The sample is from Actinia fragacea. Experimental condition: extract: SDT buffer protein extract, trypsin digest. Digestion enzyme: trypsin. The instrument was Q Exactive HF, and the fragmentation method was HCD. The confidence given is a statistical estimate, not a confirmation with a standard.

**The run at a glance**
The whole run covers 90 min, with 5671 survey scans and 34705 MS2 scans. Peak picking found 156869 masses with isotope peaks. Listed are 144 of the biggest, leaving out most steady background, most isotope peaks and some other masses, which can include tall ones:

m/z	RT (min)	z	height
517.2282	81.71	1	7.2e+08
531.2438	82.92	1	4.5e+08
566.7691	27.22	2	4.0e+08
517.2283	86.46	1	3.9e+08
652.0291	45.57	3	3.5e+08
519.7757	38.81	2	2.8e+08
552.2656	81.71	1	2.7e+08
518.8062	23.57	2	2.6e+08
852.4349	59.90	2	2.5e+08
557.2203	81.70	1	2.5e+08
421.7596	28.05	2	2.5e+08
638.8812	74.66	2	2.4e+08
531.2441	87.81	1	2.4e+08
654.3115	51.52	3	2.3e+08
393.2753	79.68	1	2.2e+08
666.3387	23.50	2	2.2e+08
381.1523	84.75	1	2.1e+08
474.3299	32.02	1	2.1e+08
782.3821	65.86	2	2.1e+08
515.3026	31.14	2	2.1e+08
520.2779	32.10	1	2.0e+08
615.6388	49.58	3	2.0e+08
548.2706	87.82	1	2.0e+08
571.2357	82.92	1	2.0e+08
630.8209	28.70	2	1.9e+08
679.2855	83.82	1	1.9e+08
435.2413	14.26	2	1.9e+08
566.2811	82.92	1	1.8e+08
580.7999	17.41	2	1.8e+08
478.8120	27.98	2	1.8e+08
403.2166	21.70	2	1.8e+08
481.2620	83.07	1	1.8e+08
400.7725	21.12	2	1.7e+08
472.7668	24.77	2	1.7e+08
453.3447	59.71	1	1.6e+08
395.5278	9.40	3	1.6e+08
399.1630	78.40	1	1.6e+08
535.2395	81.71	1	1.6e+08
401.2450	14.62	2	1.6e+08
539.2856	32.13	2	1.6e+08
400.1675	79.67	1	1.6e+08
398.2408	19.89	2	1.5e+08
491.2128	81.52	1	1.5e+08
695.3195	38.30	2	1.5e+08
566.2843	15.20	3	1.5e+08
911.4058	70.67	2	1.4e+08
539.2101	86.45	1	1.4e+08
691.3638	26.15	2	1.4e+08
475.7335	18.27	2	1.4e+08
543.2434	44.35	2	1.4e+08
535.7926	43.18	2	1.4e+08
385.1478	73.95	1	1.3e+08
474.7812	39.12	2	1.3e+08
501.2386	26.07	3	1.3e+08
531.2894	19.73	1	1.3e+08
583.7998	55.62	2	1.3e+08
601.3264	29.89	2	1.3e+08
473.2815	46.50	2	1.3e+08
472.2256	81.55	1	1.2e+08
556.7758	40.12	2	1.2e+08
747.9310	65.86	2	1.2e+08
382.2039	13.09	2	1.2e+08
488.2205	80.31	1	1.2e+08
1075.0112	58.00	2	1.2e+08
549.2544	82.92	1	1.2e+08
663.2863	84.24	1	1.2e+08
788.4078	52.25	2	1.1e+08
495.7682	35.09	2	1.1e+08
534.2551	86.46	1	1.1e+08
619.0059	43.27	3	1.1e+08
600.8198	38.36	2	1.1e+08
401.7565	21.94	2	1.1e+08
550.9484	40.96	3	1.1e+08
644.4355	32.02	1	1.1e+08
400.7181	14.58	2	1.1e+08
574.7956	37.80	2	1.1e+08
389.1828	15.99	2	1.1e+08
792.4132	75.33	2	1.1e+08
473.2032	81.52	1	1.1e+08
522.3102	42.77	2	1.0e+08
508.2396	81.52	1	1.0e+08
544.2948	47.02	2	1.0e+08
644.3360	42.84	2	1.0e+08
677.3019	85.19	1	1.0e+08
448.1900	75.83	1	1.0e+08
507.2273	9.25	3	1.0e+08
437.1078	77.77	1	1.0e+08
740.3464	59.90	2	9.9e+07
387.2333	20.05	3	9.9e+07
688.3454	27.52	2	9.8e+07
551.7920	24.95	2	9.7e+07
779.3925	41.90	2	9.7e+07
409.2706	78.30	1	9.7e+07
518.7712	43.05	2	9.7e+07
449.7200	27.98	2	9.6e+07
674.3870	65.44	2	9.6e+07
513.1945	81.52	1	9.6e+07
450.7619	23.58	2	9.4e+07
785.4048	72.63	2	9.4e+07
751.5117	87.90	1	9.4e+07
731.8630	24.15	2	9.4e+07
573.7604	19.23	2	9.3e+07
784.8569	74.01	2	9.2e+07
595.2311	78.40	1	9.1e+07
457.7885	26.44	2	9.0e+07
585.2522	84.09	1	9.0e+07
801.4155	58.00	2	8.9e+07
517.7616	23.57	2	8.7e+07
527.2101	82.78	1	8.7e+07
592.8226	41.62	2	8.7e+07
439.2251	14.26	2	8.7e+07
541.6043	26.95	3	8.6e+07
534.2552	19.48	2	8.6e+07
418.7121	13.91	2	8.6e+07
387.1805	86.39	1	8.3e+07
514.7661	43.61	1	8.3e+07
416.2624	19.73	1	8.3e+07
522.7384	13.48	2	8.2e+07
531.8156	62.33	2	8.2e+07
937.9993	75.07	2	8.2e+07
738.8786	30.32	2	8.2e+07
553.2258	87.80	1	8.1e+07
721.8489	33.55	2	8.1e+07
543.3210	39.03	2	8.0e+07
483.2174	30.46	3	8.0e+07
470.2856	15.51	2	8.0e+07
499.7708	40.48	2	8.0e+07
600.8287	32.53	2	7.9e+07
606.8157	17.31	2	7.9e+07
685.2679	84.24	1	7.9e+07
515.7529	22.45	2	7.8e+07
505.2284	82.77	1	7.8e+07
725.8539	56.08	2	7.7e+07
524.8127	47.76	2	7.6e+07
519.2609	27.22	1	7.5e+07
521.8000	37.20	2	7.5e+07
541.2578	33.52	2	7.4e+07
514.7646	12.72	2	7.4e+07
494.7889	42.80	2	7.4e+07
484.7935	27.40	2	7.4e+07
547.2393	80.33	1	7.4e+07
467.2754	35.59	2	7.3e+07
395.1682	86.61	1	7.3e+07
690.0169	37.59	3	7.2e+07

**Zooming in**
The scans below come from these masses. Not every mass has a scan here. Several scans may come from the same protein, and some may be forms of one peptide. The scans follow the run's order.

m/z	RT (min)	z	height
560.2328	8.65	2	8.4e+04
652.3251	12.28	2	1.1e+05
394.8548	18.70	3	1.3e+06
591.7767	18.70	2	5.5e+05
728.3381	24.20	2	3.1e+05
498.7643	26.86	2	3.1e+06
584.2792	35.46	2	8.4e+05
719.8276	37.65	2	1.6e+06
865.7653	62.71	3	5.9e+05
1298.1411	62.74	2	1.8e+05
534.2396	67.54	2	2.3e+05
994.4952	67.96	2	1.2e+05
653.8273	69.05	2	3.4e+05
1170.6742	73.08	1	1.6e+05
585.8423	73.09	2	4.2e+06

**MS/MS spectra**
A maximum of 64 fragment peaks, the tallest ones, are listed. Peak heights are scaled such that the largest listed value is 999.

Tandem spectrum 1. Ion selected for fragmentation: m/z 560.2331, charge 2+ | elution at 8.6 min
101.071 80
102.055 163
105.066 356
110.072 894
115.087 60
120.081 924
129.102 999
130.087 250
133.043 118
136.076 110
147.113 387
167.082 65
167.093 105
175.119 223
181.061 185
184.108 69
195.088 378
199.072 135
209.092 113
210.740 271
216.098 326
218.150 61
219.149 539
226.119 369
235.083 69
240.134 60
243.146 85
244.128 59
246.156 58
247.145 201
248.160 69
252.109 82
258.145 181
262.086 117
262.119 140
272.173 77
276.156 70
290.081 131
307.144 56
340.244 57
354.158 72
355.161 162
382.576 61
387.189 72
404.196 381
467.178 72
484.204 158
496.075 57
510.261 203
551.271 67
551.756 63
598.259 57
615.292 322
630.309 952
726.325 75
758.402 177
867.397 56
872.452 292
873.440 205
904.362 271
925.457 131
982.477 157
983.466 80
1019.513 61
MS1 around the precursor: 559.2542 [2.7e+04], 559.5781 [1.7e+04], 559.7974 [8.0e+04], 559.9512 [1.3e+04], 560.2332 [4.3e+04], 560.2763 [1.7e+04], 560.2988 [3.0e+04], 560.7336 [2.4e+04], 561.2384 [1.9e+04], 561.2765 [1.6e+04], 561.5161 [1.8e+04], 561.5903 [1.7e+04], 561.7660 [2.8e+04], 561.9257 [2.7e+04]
Best match: SQC[+57.0215]EPNPC[+57.0215]K
Posterior probability: 98%
Source protein: Fibropellin-1-like (LOC116299776, A0A6P8I8G8, Actinia tenebrosa)
Ion assignments: [(101.07, "Q immonium"), (102.06, "E immonium"), (129.10, "y1-H2O"), (130.09, "y1-NH3"), (133.04, "C(cam) immonium"), (147.11, "y1"), (199.07, "b2-NH3"), (216.10, "b2"), (307.14, "y2"), (404.20, "y3"), (615.29, "y5"), (726.33, "y6-H2O"), (904.36, "y7")]

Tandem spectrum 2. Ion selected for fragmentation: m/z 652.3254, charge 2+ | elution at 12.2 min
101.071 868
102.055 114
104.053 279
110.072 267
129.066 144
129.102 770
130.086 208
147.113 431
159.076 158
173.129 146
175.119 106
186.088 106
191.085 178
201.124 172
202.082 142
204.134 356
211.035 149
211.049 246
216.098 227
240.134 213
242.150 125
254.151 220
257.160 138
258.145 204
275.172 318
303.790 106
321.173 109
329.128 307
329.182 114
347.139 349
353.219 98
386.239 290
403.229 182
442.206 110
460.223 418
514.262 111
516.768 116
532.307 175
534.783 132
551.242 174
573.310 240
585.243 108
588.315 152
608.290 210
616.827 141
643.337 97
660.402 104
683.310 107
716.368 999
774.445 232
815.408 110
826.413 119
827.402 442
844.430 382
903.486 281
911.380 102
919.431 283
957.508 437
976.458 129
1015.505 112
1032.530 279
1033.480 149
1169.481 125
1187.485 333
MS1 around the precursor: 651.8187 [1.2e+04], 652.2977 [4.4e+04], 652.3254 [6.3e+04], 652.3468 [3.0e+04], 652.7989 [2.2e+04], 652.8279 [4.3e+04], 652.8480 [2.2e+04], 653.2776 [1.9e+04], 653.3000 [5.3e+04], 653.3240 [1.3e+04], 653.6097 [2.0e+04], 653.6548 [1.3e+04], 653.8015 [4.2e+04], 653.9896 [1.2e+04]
Best match: MSQLQGQQQAGK
Posterior probability: 99%
Source protein: Mitochondrial import inner membrane translocase subunit (LOC116308203, A0A6P8J380, Actinia tenebrosa)
Ion assignments: [(101.07, "Q immonium"), (104.05, "M immonium"), (129.10, "y1-H2O"), (130.09, "y1-NH3"), (147.11, "y1"), (191.09, "a2"), (204.13, "y2"), (257.16, "y3-H2O"), (258.15, "y3-NH3"), (275.17, "y3"), (329.13, "b3-H2O"), (329.18, "int. SQL"), (347.14, "b3"), (403.23, "y4"), (442.21, "int. QGQQ"), (460.22, "b4"), (514.26, "y5-NH3"), (716.37, "y7"), (827.40, "y8-NH3"), (844.43, "y8"), (957.51, "y9")]

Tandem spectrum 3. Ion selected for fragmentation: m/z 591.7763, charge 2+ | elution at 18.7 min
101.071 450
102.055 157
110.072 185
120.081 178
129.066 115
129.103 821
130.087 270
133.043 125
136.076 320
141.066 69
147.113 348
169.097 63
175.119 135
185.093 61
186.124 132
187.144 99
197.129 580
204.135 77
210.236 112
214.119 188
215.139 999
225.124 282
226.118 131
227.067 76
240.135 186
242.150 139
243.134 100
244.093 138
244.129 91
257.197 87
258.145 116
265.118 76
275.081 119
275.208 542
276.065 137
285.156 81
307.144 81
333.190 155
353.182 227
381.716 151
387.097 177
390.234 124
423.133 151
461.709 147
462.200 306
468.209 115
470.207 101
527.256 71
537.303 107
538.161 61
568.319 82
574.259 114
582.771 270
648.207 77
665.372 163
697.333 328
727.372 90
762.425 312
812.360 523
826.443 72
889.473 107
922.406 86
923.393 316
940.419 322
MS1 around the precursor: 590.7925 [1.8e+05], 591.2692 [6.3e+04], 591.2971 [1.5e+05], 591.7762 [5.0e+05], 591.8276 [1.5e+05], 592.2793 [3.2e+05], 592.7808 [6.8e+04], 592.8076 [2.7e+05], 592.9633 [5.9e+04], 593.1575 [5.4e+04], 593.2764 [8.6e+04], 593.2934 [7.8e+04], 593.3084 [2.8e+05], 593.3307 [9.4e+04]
Best match: ELQDC[+57.0215]FDKK
Posterior probability: 99%
Source protein: Hsp90 chaperone protein kinase-targeting subunit (LOC116294142, A0A6P8HY62, Actinia tenebrosa)
Ion assignments: [(101.07, "Q immonium"), (102.06, "a1"), (120.08, "F immonium"), (129.10, "y1-H2O"), (130.09, "y1-NH3"), (133.04, "C(cam) immonium"), (147.11, "y1"), (215.14, "a2"), (225.12, "b2-H2O"), (242.15, "int. LQ"), (243.13, "b2"), (244.09, "int. QD"), (244.13, "int. DK"), (257.20, "y2-H2O"), (275.21, "y2"), (276.07, "int. DC[+57.0215]"), (353.18, "b3-H2O"), (390.23, "y3"), (423.13, "int. DC[+57.0215]F"), (461.71, "y7-H2O++"), (462.20, "y7-NH3++"), (468.21, "b4-H2O"), (527.26, "y8++"), (537.30, "y4"), (538.16, "int. DC[+57.0215]FD"), (582.77, "precursor-H2O++"), (697.33, "y5"), (812.36, "y6"), (922.41, "y7-H2O"), (923.39, "y7-NH3"), (940.42, "y7")]

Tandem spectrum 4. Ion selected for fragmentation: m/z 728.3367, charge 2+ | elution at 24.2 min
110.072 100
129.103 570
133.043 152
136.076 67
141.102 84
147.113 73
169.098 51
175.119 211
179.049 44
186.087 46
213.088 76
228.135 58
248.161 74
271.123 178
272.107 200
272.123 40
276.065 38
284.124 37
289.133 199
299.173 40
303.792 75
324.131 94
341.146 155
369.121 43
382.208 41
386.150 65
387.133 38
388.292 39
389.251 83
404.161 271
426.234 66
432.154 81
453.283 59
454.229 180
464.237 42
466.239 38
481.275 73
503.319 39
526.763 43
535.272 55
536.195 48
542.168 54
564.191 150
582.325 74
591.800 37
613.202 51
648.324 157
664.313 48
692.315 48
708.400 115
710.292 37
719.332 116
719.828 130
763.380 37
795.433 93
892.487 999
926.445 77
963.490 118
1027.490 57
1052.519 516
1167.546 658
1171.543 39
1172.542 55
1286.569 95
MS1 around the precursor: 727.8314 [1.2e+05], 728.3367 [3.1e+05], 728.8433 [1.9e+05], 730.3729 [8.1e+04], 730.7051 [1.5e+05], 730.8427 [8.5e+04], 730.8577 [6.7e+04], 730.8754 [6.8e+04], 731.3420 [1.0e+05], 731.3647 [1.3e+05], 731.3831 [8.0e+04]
Best match: C[+57.0215]KDC[+57.0215]PSGYVTLR
Posterior probability: 90%
Source protein: UPF0577 protein KIAA1324-like (LOC116295656, A0A6P8HVN7, Actinia tenebrosa)
Ion assignments: [(133.04, "a1"), (136.08, "Y immonium"), (175.12, "y1"), (271.12, "b2-H2O"), (272.11, "b2-NH3"), (276.07, "int. DC[+57.0215]"), (289.13, "b2"), (386.15, "b3-H2O"), (387.13, "b3-NH3"), (389.25, "y3"), (404.16, "b3"), (526.76, "y9++"), (536.20, "a4"), (564.19, "b4"), (648.32, "y11++"), (708.40, "y6"), (719.33, "precursor-H2O++"), (719.83, "precursor-NH3++"), (795.43, "y7"), (892.49, "y8"), (1052.52, "y9"), (1167.55, "y10")]
Likely interfering peptide: APDGSTYVEASETK, 2+, precursor 727.83. Ions: y1 147.11, b2 169.10, y2 248.16, b3 284.12, b4 341.15, y4 464.24, y5 535.27, y6 664.31, y7 763.38, y8 926.45, y9 1027.49, y11 1171.54, y12 1286.57

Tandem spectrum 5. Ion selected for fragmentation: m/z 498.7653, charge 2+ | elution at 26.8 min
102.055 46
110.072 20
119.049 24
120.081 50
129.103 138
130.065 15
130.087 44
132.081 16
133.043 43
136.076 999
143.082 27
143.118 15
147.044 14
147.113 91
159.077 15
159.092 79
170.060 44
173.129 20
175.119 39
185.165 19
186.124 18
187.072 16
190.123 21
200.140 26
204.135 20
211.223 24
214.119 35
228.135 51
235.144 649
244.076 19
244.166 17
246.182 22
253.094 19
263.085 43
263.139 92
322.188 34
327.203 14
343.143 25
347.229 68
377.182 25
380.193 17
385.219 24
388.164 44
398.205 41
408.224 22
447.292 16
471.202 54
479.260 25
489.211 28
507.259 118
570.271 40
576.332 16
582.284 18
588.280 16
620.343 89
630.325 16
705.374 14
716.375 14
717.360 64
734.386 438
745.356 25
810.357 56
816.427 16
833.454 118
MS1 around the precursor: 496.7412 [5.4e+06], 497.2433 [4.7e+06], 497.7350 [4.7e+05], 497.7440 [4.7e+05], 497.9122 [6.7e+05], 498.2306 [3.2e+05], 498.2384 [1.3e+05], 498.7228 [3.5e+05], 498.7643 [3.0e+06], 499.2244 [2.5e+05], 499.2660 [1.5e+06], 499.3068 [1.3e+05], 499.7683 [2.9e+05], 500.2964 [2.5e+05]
Best match: YVNLC[+57.0215]TVK
Posterior probability: 99%
Source protein: UPF0577 protein KIAA1324-like (LOC116295656, A0A6P8HVN7, Actinia tenebrosa)
Ion assignments: [(129.10, "y1-H2O"), (130.09, "y1-NH3"), (133.04, "C(cam) immonium"), (136.08, "Y immonium"), (147.11, "y1"), (186.12, "int. VN-CO"), (200.14, "int. NL-CO"), (214.12, "int. VN"), (228.14, "int. NL"), (235.14, "a2"), (246.18, "y2"), (263.14, "b2"), (327.20, "int. VNL"), (347.23, "y3"), (377.18, "b3"), (388.16, "int. NLC[+57.0215]"), (408.22, "y7-H2O++"), (489.21, "int. NLC[+57.0215]T"), (507.26, "y4"), (620.34, "y5"), (716.38, "y6-H2O"), (717.36, "y6-NH3"), (734.39, "y6"), (816.43, "y7-NH3"), (833.45, "y7")]

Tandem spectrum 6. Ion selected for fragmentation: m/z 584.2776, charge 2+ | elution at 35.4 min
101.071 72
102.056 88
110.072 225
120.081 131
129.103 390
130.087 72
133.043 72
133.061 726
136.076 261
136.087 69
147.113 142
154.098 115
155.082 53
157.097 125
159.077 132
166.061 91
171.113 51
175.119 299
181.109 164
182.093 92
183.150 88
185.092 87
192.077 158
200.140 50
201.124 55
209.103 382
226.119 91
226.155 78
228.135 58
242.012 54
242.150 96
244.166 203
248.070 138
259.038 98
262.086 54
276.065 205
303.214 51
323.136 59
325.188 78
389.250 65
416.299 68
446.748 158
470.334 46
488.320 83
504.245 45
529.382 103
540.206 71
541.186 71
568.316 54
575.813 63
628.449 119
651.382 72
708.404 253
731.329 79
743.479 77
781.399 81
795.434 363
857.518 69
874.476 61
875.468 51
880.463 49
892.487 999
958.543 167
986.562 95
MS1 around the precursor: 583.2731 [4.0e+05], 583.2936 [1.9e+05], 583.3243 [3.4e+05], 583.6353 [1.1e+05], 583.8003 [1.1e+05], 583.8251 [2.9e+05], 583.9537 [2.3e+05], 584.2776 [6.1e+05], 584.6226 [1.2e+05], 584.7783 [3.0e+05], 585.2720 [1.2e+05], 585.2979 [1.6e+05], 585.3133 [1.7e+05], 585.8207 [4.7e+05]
Compared with scan 4, this peptide measures about 288.12 Da lighter. Recurring here: that scan's y1, y3, y6, y7 and y8. Shifted by that mass: that scan's b4 to 276.07 (b2 here).
Best match: DC[+57.0215]PSGYVTLR
Posterior probability: 99%
Source protein: UPF0577 protein KIAA1324-like (LOC116295656, A0A6P8HVN7, Actinia tenebrosa)
Ion assignments: [(133.04, "C(cam) immonium"), (136.08, "Y immonium"), (175.12, "y1"), (248.07, "a2"), (276.07, "b2"), (389.25, "y3"), (446.75, "y8++"), (488.32, "y4"), (504.25, "int. PSGYV"), (651.38, "y5"), (708.40, "y6"), (795.43, "y7"), (874.48, "y8-H2O"), (875.47, "y8-NH3"), (892.49, "y8")]

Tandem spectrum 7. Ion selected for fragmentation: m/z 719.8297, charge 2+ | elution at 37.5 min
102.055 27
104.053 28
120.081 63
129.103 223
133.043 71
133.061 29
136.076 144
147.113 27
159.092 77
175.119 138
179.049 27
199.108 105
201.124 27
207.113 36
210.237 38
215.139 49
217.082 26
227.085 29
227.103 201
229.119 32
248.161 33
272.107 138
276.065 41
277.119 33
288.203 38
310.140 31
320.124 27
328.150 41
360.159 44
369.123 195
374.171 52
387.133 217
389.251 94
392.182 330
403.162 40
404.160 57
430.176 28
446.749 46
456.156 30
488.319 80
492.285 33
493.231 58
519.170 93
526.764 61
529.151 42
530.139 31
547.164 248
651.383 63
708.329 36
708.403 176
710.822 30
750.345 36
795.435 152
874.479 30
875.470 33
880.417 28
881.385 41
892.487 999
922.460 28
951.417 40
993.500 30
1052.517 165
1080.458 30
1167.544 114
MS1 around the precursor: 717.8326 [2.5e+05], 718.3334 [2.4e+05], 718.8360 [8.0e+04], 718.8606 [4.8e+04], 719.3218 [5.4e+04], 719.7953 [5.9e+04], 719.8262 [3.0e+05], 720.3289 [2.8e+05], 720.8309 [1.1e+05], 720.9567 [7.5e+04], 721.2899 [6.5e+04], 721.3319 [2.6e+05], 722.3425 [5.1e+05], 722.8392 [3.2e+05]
Compared with scan 4, this peptide measures about 17.01 Da lighter. Recurring here: scan 4's y1, y3, y6, y7, y8, y9, y9++ and y10. Moved by the same mass: that scan's b4 to 547.16.
Best match: C[+39.9949]KDC[+57.0215]PSGYVTLR
Posterior probability: 75%
Source protein: UPF0577 protein KIAA1324-like (LOC116295656, A0A6P8HVN7, Actinia tenebrosa), if the peptide is right
Ion assignments: [(133.04, "C(cam) immonium"), (136.08, "Y immonium"), (175.12, "y1"), (201.12, "int. VT"), (215.14, "int. TL"), (272.11, "b2"), (276.07, "int. DC[+57.0215]"), (288.20, "y2"), (369.12, "b3-H2O"), (387.13, "b3"), (389.25, "y3"), (404.16, "int. KDC[+57.0215]"), (446.75, "y8++"), (488.32, "y4"), (519.17, "a4"), (526.76, "y9++"), (529.15, "b4-H2O"), (530.14, "b4-NH3"), (547.16, "b4"), (651.38, "y5"), (708.40, "y6"), (710.82, "precursor-H2O++"), (795.44, "y7"), (874.48, "y8-H2O"), (875.47, "y8-NH3"), (892.49, "y8"), (1052.52, "y9"), (1167.54, "y10")]

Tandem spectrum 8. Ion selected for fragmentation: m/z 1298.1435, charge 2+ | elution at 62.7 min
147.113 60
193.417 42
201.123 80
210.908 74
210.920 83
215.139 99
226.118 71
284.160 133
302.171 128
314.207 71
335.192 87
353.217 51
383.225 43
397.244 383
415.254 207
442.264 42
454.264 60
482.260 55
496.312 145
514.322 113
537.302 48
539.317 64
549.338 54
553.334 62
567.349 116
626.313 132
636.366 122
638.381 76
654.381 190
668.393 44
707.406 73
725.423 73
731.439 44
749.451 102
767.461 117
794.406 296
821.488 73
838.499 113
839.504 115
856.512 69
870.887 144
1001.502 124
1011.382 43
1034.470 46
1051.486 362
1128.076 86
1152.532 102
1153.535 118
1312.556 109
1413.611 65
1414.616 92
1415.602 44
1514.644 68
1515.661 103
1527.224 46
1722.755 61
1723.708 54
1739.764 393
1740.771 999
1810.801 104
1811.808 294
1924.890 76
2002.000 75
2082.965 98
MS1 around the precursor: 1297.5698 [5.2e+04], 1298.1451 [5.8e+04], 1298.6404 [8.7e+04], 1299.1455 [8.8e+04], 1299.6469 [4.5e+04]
Best match: SITLVGTLAPQTTC[+57.0215]TPC[+57.0215]PAGSFSTK
Posterior probability: 99%
Source protein: UPF0577 protein KIAA1324-like (LOC116295656, A0A6P8HVN7, Actinia tenebrosa)
Ion assignments: [(147.11, "y1"), (201.12, "b2"), (215.14, "int. IT"), (226.12, "int. PQ"), (284.16, "b3-H2O"), (302.17, "b3"), (314.21, "int. TLV"), (335.19, "y3"), (383.23, "int. TLAP"), (397.24, "b4-H2O"), (415.25, "b4"), (482.26, "y4"), (496.31, "b5-H2O"), (514.32, "b5"), (553.33, "b6-H2O"), (626.31, "y6"), (654.38, "b7-H2O"), (767.46, "b8-H2O"), (794.41, "y8"), (838.50, "b9-H2O"), (839.50, "b9-H2O isotope"), (856.51, "b9"), (1051.49, "y10"), (1152.53, "y11"), (1153.54, "y11 isotope"), (1312.56, "y12"), (1413.61, "y13"), (1414.62, "y13 isotope"), (1722.76, "y16-NH3"), (1739.76, "y16"), (1810.80, "y17")]

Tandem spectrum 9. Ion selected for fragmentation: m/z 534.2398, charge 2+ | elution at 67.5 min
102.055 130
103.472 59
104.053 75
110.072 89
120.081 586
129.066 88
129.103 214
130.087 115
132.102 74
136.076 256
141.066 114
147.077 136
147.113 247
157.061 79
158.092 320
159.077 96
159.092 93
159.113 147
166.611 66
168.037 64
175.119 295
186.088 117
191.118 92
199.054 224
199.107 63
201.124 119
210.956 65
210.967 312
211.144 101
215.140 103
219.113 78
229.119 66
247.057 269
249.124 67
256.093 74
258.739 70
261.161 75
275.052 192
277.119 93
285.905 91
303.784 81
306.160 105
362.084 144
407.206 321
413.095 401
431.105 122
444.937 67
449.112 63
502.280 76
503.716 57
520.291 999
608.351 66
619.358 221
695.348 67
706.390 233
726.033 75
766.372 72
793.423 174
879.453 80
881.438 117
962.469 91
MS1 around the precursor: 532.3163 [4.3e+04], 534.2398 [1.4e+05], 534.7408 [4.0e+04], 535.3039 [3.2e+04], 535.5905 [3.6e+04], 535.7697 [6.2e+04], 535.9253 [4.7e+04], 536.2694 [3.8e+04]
Best match: C[+39.9949]MSSVLTMR
Posterior probability: 75%
Source protein: UPF0577 protein KIAA1324-like (LOC116295656, A0A6P8HVN7, Actinia tenebrosa), if the peptide is right
Ion assignments: [(104.05, "M immonium"), (158.09, "y1-NH3"), (175.12, "y1"), (247.06, "a2"), (275.05, "b2"), (306.16, "y2"), (362.08, "b3"), (407.21, "y3"), (431.11, "b4-H2O"), (449.11, "b4"), (502.28, "y4-H2O"), (520.29, "y4"), (619.36, "y5"), (706.39, "y6"), (793.42, "y7")]

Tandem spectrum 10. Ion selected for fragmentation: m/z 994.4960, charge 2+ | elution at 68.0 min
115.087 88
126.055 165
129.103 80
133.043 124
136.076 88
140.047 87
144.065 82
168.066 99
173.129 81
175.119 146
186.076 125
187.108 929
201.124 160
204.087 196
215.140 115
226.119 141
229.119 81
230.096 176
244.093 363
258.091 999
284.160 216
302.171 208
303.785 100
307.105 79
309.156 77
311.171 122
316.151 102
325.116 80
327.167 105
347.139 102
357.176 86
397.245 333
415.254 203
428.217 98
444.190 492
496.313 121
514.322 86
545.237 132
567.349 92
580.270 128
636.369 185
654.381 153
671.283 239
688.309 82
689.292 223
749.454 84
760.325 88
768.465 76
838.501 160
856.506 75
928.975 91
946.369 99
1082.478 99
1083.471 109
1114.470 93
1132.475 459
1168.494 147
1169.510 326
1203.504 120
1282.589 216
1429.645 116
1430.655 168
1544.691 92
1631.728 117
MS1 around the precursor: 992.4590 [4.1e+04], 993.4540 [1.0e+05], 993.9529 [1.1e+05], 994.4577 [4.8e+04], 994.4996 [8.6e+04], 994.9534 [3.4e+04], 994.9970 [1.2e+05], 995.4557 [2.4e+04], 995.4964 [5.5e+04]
Against scan 8, this peptide measures about 607.29 Da lighter. Shared peaks include scan 8's b2, b3, b4, b5 and b9. Shifted by that mass: that scan's y8 to 187.11 (y2 here), y10 to 444.19 (y4 here), y11 to 545.24 (y5 here), y16 to 1132.48 (y10 here), y17 to 1203.50 (y11 here).
Best match: SITLVGTLAPQTTC[+57.0215]TPC[+57.0215]PA
Posterior probability: 99%
Source protein: UPF0577 protein KIAA1324-like (LOC116295656, A0A6P8HVN7, Actinia tenebrosa)
Ion assignments: [(133.04, "C(cam) immonium"), (173.13, "a2"), (187.11, "y2"), (201.12, "b2"), (284.16, "b3-H2O"), (302.17, "b3"), (309.16, "int. PQT-H2O"), (327.17, "int. PQT"), (347.14, "y3"), (397.25, "b4-H2O"), (415.25, "b4"), (428.22, "int. PQTT"), (444.19, "y4"), (496.31, "b5-H2O"), (514.32, "b5"), (545.24, "y5"), (654.38, "b7-H2O"), (689.29, "int. PQTTC[+57.0215]T"), (838.50, "b9-H2O"), (856.51, "b9"), (1114.47, "y10-H2O"), (1132.48, "y10"), (1203.50, "y11")]

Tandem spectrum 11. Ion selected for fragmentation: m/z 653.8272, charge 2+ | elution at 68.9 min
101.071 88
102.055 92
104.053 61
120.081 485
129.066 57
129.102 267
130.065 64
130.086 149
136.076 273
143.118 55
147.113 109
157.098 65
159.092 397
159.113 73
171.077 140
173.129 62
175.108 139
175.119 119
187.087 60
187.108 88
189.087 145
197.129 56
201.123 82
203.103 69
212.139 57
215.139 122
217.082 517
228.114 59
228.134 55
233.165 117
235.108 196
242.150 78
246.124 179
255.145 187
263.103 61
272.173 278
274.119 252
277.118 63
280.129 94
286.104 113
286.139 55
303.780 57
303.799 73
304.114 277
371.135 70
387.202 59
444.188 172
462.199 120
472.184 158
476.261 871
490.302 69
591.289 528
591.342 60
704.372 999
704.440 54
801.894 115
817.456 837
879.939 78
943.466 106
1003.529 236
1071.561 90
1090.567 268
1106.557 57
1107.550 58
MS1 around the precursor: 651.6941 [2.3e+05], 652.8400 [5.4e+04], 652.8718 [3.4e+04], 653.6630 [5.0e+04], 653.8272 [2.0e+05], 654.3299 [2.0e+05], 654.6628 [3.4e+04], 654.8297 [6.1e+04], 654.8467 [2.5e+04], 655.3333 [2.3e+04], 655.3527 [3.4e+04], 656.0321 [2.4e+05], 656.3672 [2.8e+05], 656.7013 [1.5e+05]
Best match: TN[+0.9840]SWLLDGFPR
Posterior probability: 98%
Source protein: GTP:AMP phosphotransferase, mitochondrial (LOC116287965, A0A6P8H2C1, Actinia tenebrosa)
Ion assignments: [(120.08, "F immonium"), (159.09, "W immonium"), (175.12, "y1"), (189.09, "a2"), (217.08, "b2"), (246.12, "int. SW-CO"), (255.15, "y2-NH3"), (272.17, "y2"), (274.12, "int. SW"), (286.10, "b3-H2O"), (286.14, "int. LDG"), (304.11, "b3"), (387.20, "int. SWL"), (472.18, "b4-H2O"), (476.26, "y4"), (591.29, "y5"), (704.37, "y6"), (817.46, "y7"), (1003.53, "y8"), (1090.57, "y9")]

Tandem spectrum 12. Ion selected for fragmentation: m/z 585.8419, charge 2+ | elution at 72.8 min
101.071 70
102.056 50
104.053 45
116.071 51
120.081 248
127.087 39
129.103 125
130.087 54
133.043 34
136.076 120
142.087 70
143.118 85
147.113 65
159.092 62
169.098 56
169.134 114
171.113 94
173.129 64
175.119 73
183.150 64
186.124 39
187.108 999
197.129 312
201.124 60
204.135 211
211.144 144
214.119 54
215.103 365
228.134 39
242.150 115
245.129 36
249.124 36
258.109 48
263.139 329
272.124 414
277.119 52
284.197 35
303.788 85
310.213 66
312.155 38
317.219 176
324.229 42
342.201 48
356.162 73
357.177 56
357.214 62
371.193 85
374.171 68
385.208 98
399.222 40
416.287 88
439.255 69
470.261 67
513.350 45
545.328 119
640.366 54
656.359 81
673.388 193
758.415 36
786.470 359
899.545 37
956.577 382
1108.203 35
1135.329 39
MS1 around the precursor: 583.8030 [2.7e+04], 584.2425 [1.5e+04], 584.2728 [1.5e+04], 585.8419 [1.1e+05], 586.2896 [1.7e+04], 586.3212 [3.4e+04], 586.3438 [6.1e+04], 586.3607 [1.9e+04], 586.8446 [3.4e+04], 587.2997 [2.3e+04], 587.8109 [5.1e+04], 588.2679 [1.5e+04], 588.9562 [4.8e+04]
Best match: DVGLLQEVLGK
Posterior probability: 99%
Source protein: Hsp90 chaperone protein kinase-targeting subunit (LOC116294142, A0A6P8HY62, Actinia tenebrosa)
Ion assignments: [(101.07, "Q immonium"), (102.06, "E immonium"), (129.10, "y1-H2O"), (130.09, "y1-NH3"), (143.12, "int. GL-CO"), (147.11, "y1"), (171.11, "int. GL"), (186.12, "y2-H2O"), (187.11, "a2"), (204.14, "y2"), (215.10, "b2"), (242.15, "int. LQ"), (258.11, "int. QE"), (272.12, "b3"), (284.20, "int. GLL"), (317.22, "y3"), (342.20, "int. EVL"), (357.18, "int. QEV"), (357.21, "a4"), (371.19, "int. LQE"), (385.21, "b4"), (399.22, "int. EVLG"), (416.29, "y4"), (470.26, "int. LQEV"), (545.33, "y5"), (656.36, "y6-NH3"), (673.39, "y6"), (786.47, "y7"), (899.55, "y8"), (956.58, "y9")]

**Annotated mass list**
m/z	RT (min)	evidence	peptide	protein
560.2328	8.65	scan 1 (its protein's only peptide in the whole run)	SQC[+57.0215]EPNPC[+57.0215]K	Fibropellin-1-like (A0A6P8I8G8) (rests on one peptide)
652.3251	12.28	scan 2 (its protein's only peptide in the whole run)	MSQLQGQQQAGK	Mitochondrial import inner membrane translocase subunit (A0A6P8J380) (rests on one peptide)
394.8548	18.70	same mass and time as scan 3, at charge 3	ELQDC[+57.0215]FDKK	Hsp90 chaperone protein kinase-targeting subunit (A0A6P8HY62)
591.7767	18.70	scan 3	ELQDC[+57.0215]FDKK	Hsp90 chaperone protein kinase-targeting subunit (A0A6P8HY62)
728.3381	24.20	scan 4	C[+57.0215]KDC[+57.0215]PSGYVTLR	UPF0577 protein KIAA1324-like (A0A6P8HVN7)
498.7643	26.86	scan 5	YVNLC[+57.0215]TVK	UPF0577 protein KIAA1324-like (A0A6P8HVN7)
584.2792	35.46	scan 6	DC[+57.0215]PSGYVTLR	UPF0577 protein KIAA1324-like (A0A6P8HVN7)
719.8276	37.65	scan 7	C[+39.9949]KDC[+57.0215]PSGYVTLR (uncertain)	UPF0577 protein KIAA1324-like (A0A6P8HVN7), if the peptide is right
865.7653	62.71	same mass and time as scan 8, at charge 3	SITLVGTLAPQTTC[+57.0215]TPC[+57.0215]PAGSFSTK	UPF0577 protein KIAA1324-like (A0A6P8HVN7)
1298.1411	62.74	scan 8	SITLVGTLAPQTTC[+57.0215]TPC[+57.0215]PAGSFSTK	UPF0577 protein KIAA1324-like (A0A6P8HVN7)
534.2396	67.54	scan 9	C[+39.9949]MSSVLTMR (uncertain)	UPF0577 protein KIAA1324-like (A0A6P8HVN7), if the peptide is right
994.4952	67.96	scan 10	SITLVGTLAPQTTC[+57.0215]TPC[+57.0215]PA	UPF0577 protein KIAA1324-like (A0A6P8HVN7)
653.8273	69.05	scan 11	TN[+0.9840]SWLLDGFPR	GTP:AMP phosphotransferase, mitochondrial (A0A6P8H2C1)
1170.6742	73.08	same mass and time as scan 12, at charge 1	DVGLLQEVLGK	Hsp90 chaperone protein kinase-targeting subunit (A0A6P8HY62)
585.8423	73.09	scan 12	DVGLLQEVLGK	Hsp90 chaperone protein kinase-targeting subunit (A0A6P8HY62)

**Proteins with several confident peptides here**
- Scans 3 and 12: 2 peptides of Hsp90 chaperone protein kinase-targeting subunit (LOC116294142, A0A6P8HY62, Actinia tenebrosa). These scans cover residues 303-322 of its 375 residues.
- Scans 4, 5, 6, 8 and 10: 5 peptides of UPF0577 protein KIAA1324-like (LOC116295656, A0A6P8HVN7, Actinia tenebrosa). These scans cover residues 248-272, 406-417 and 741-748 of its 994 residues. Scans 7 and 9 may belong here too.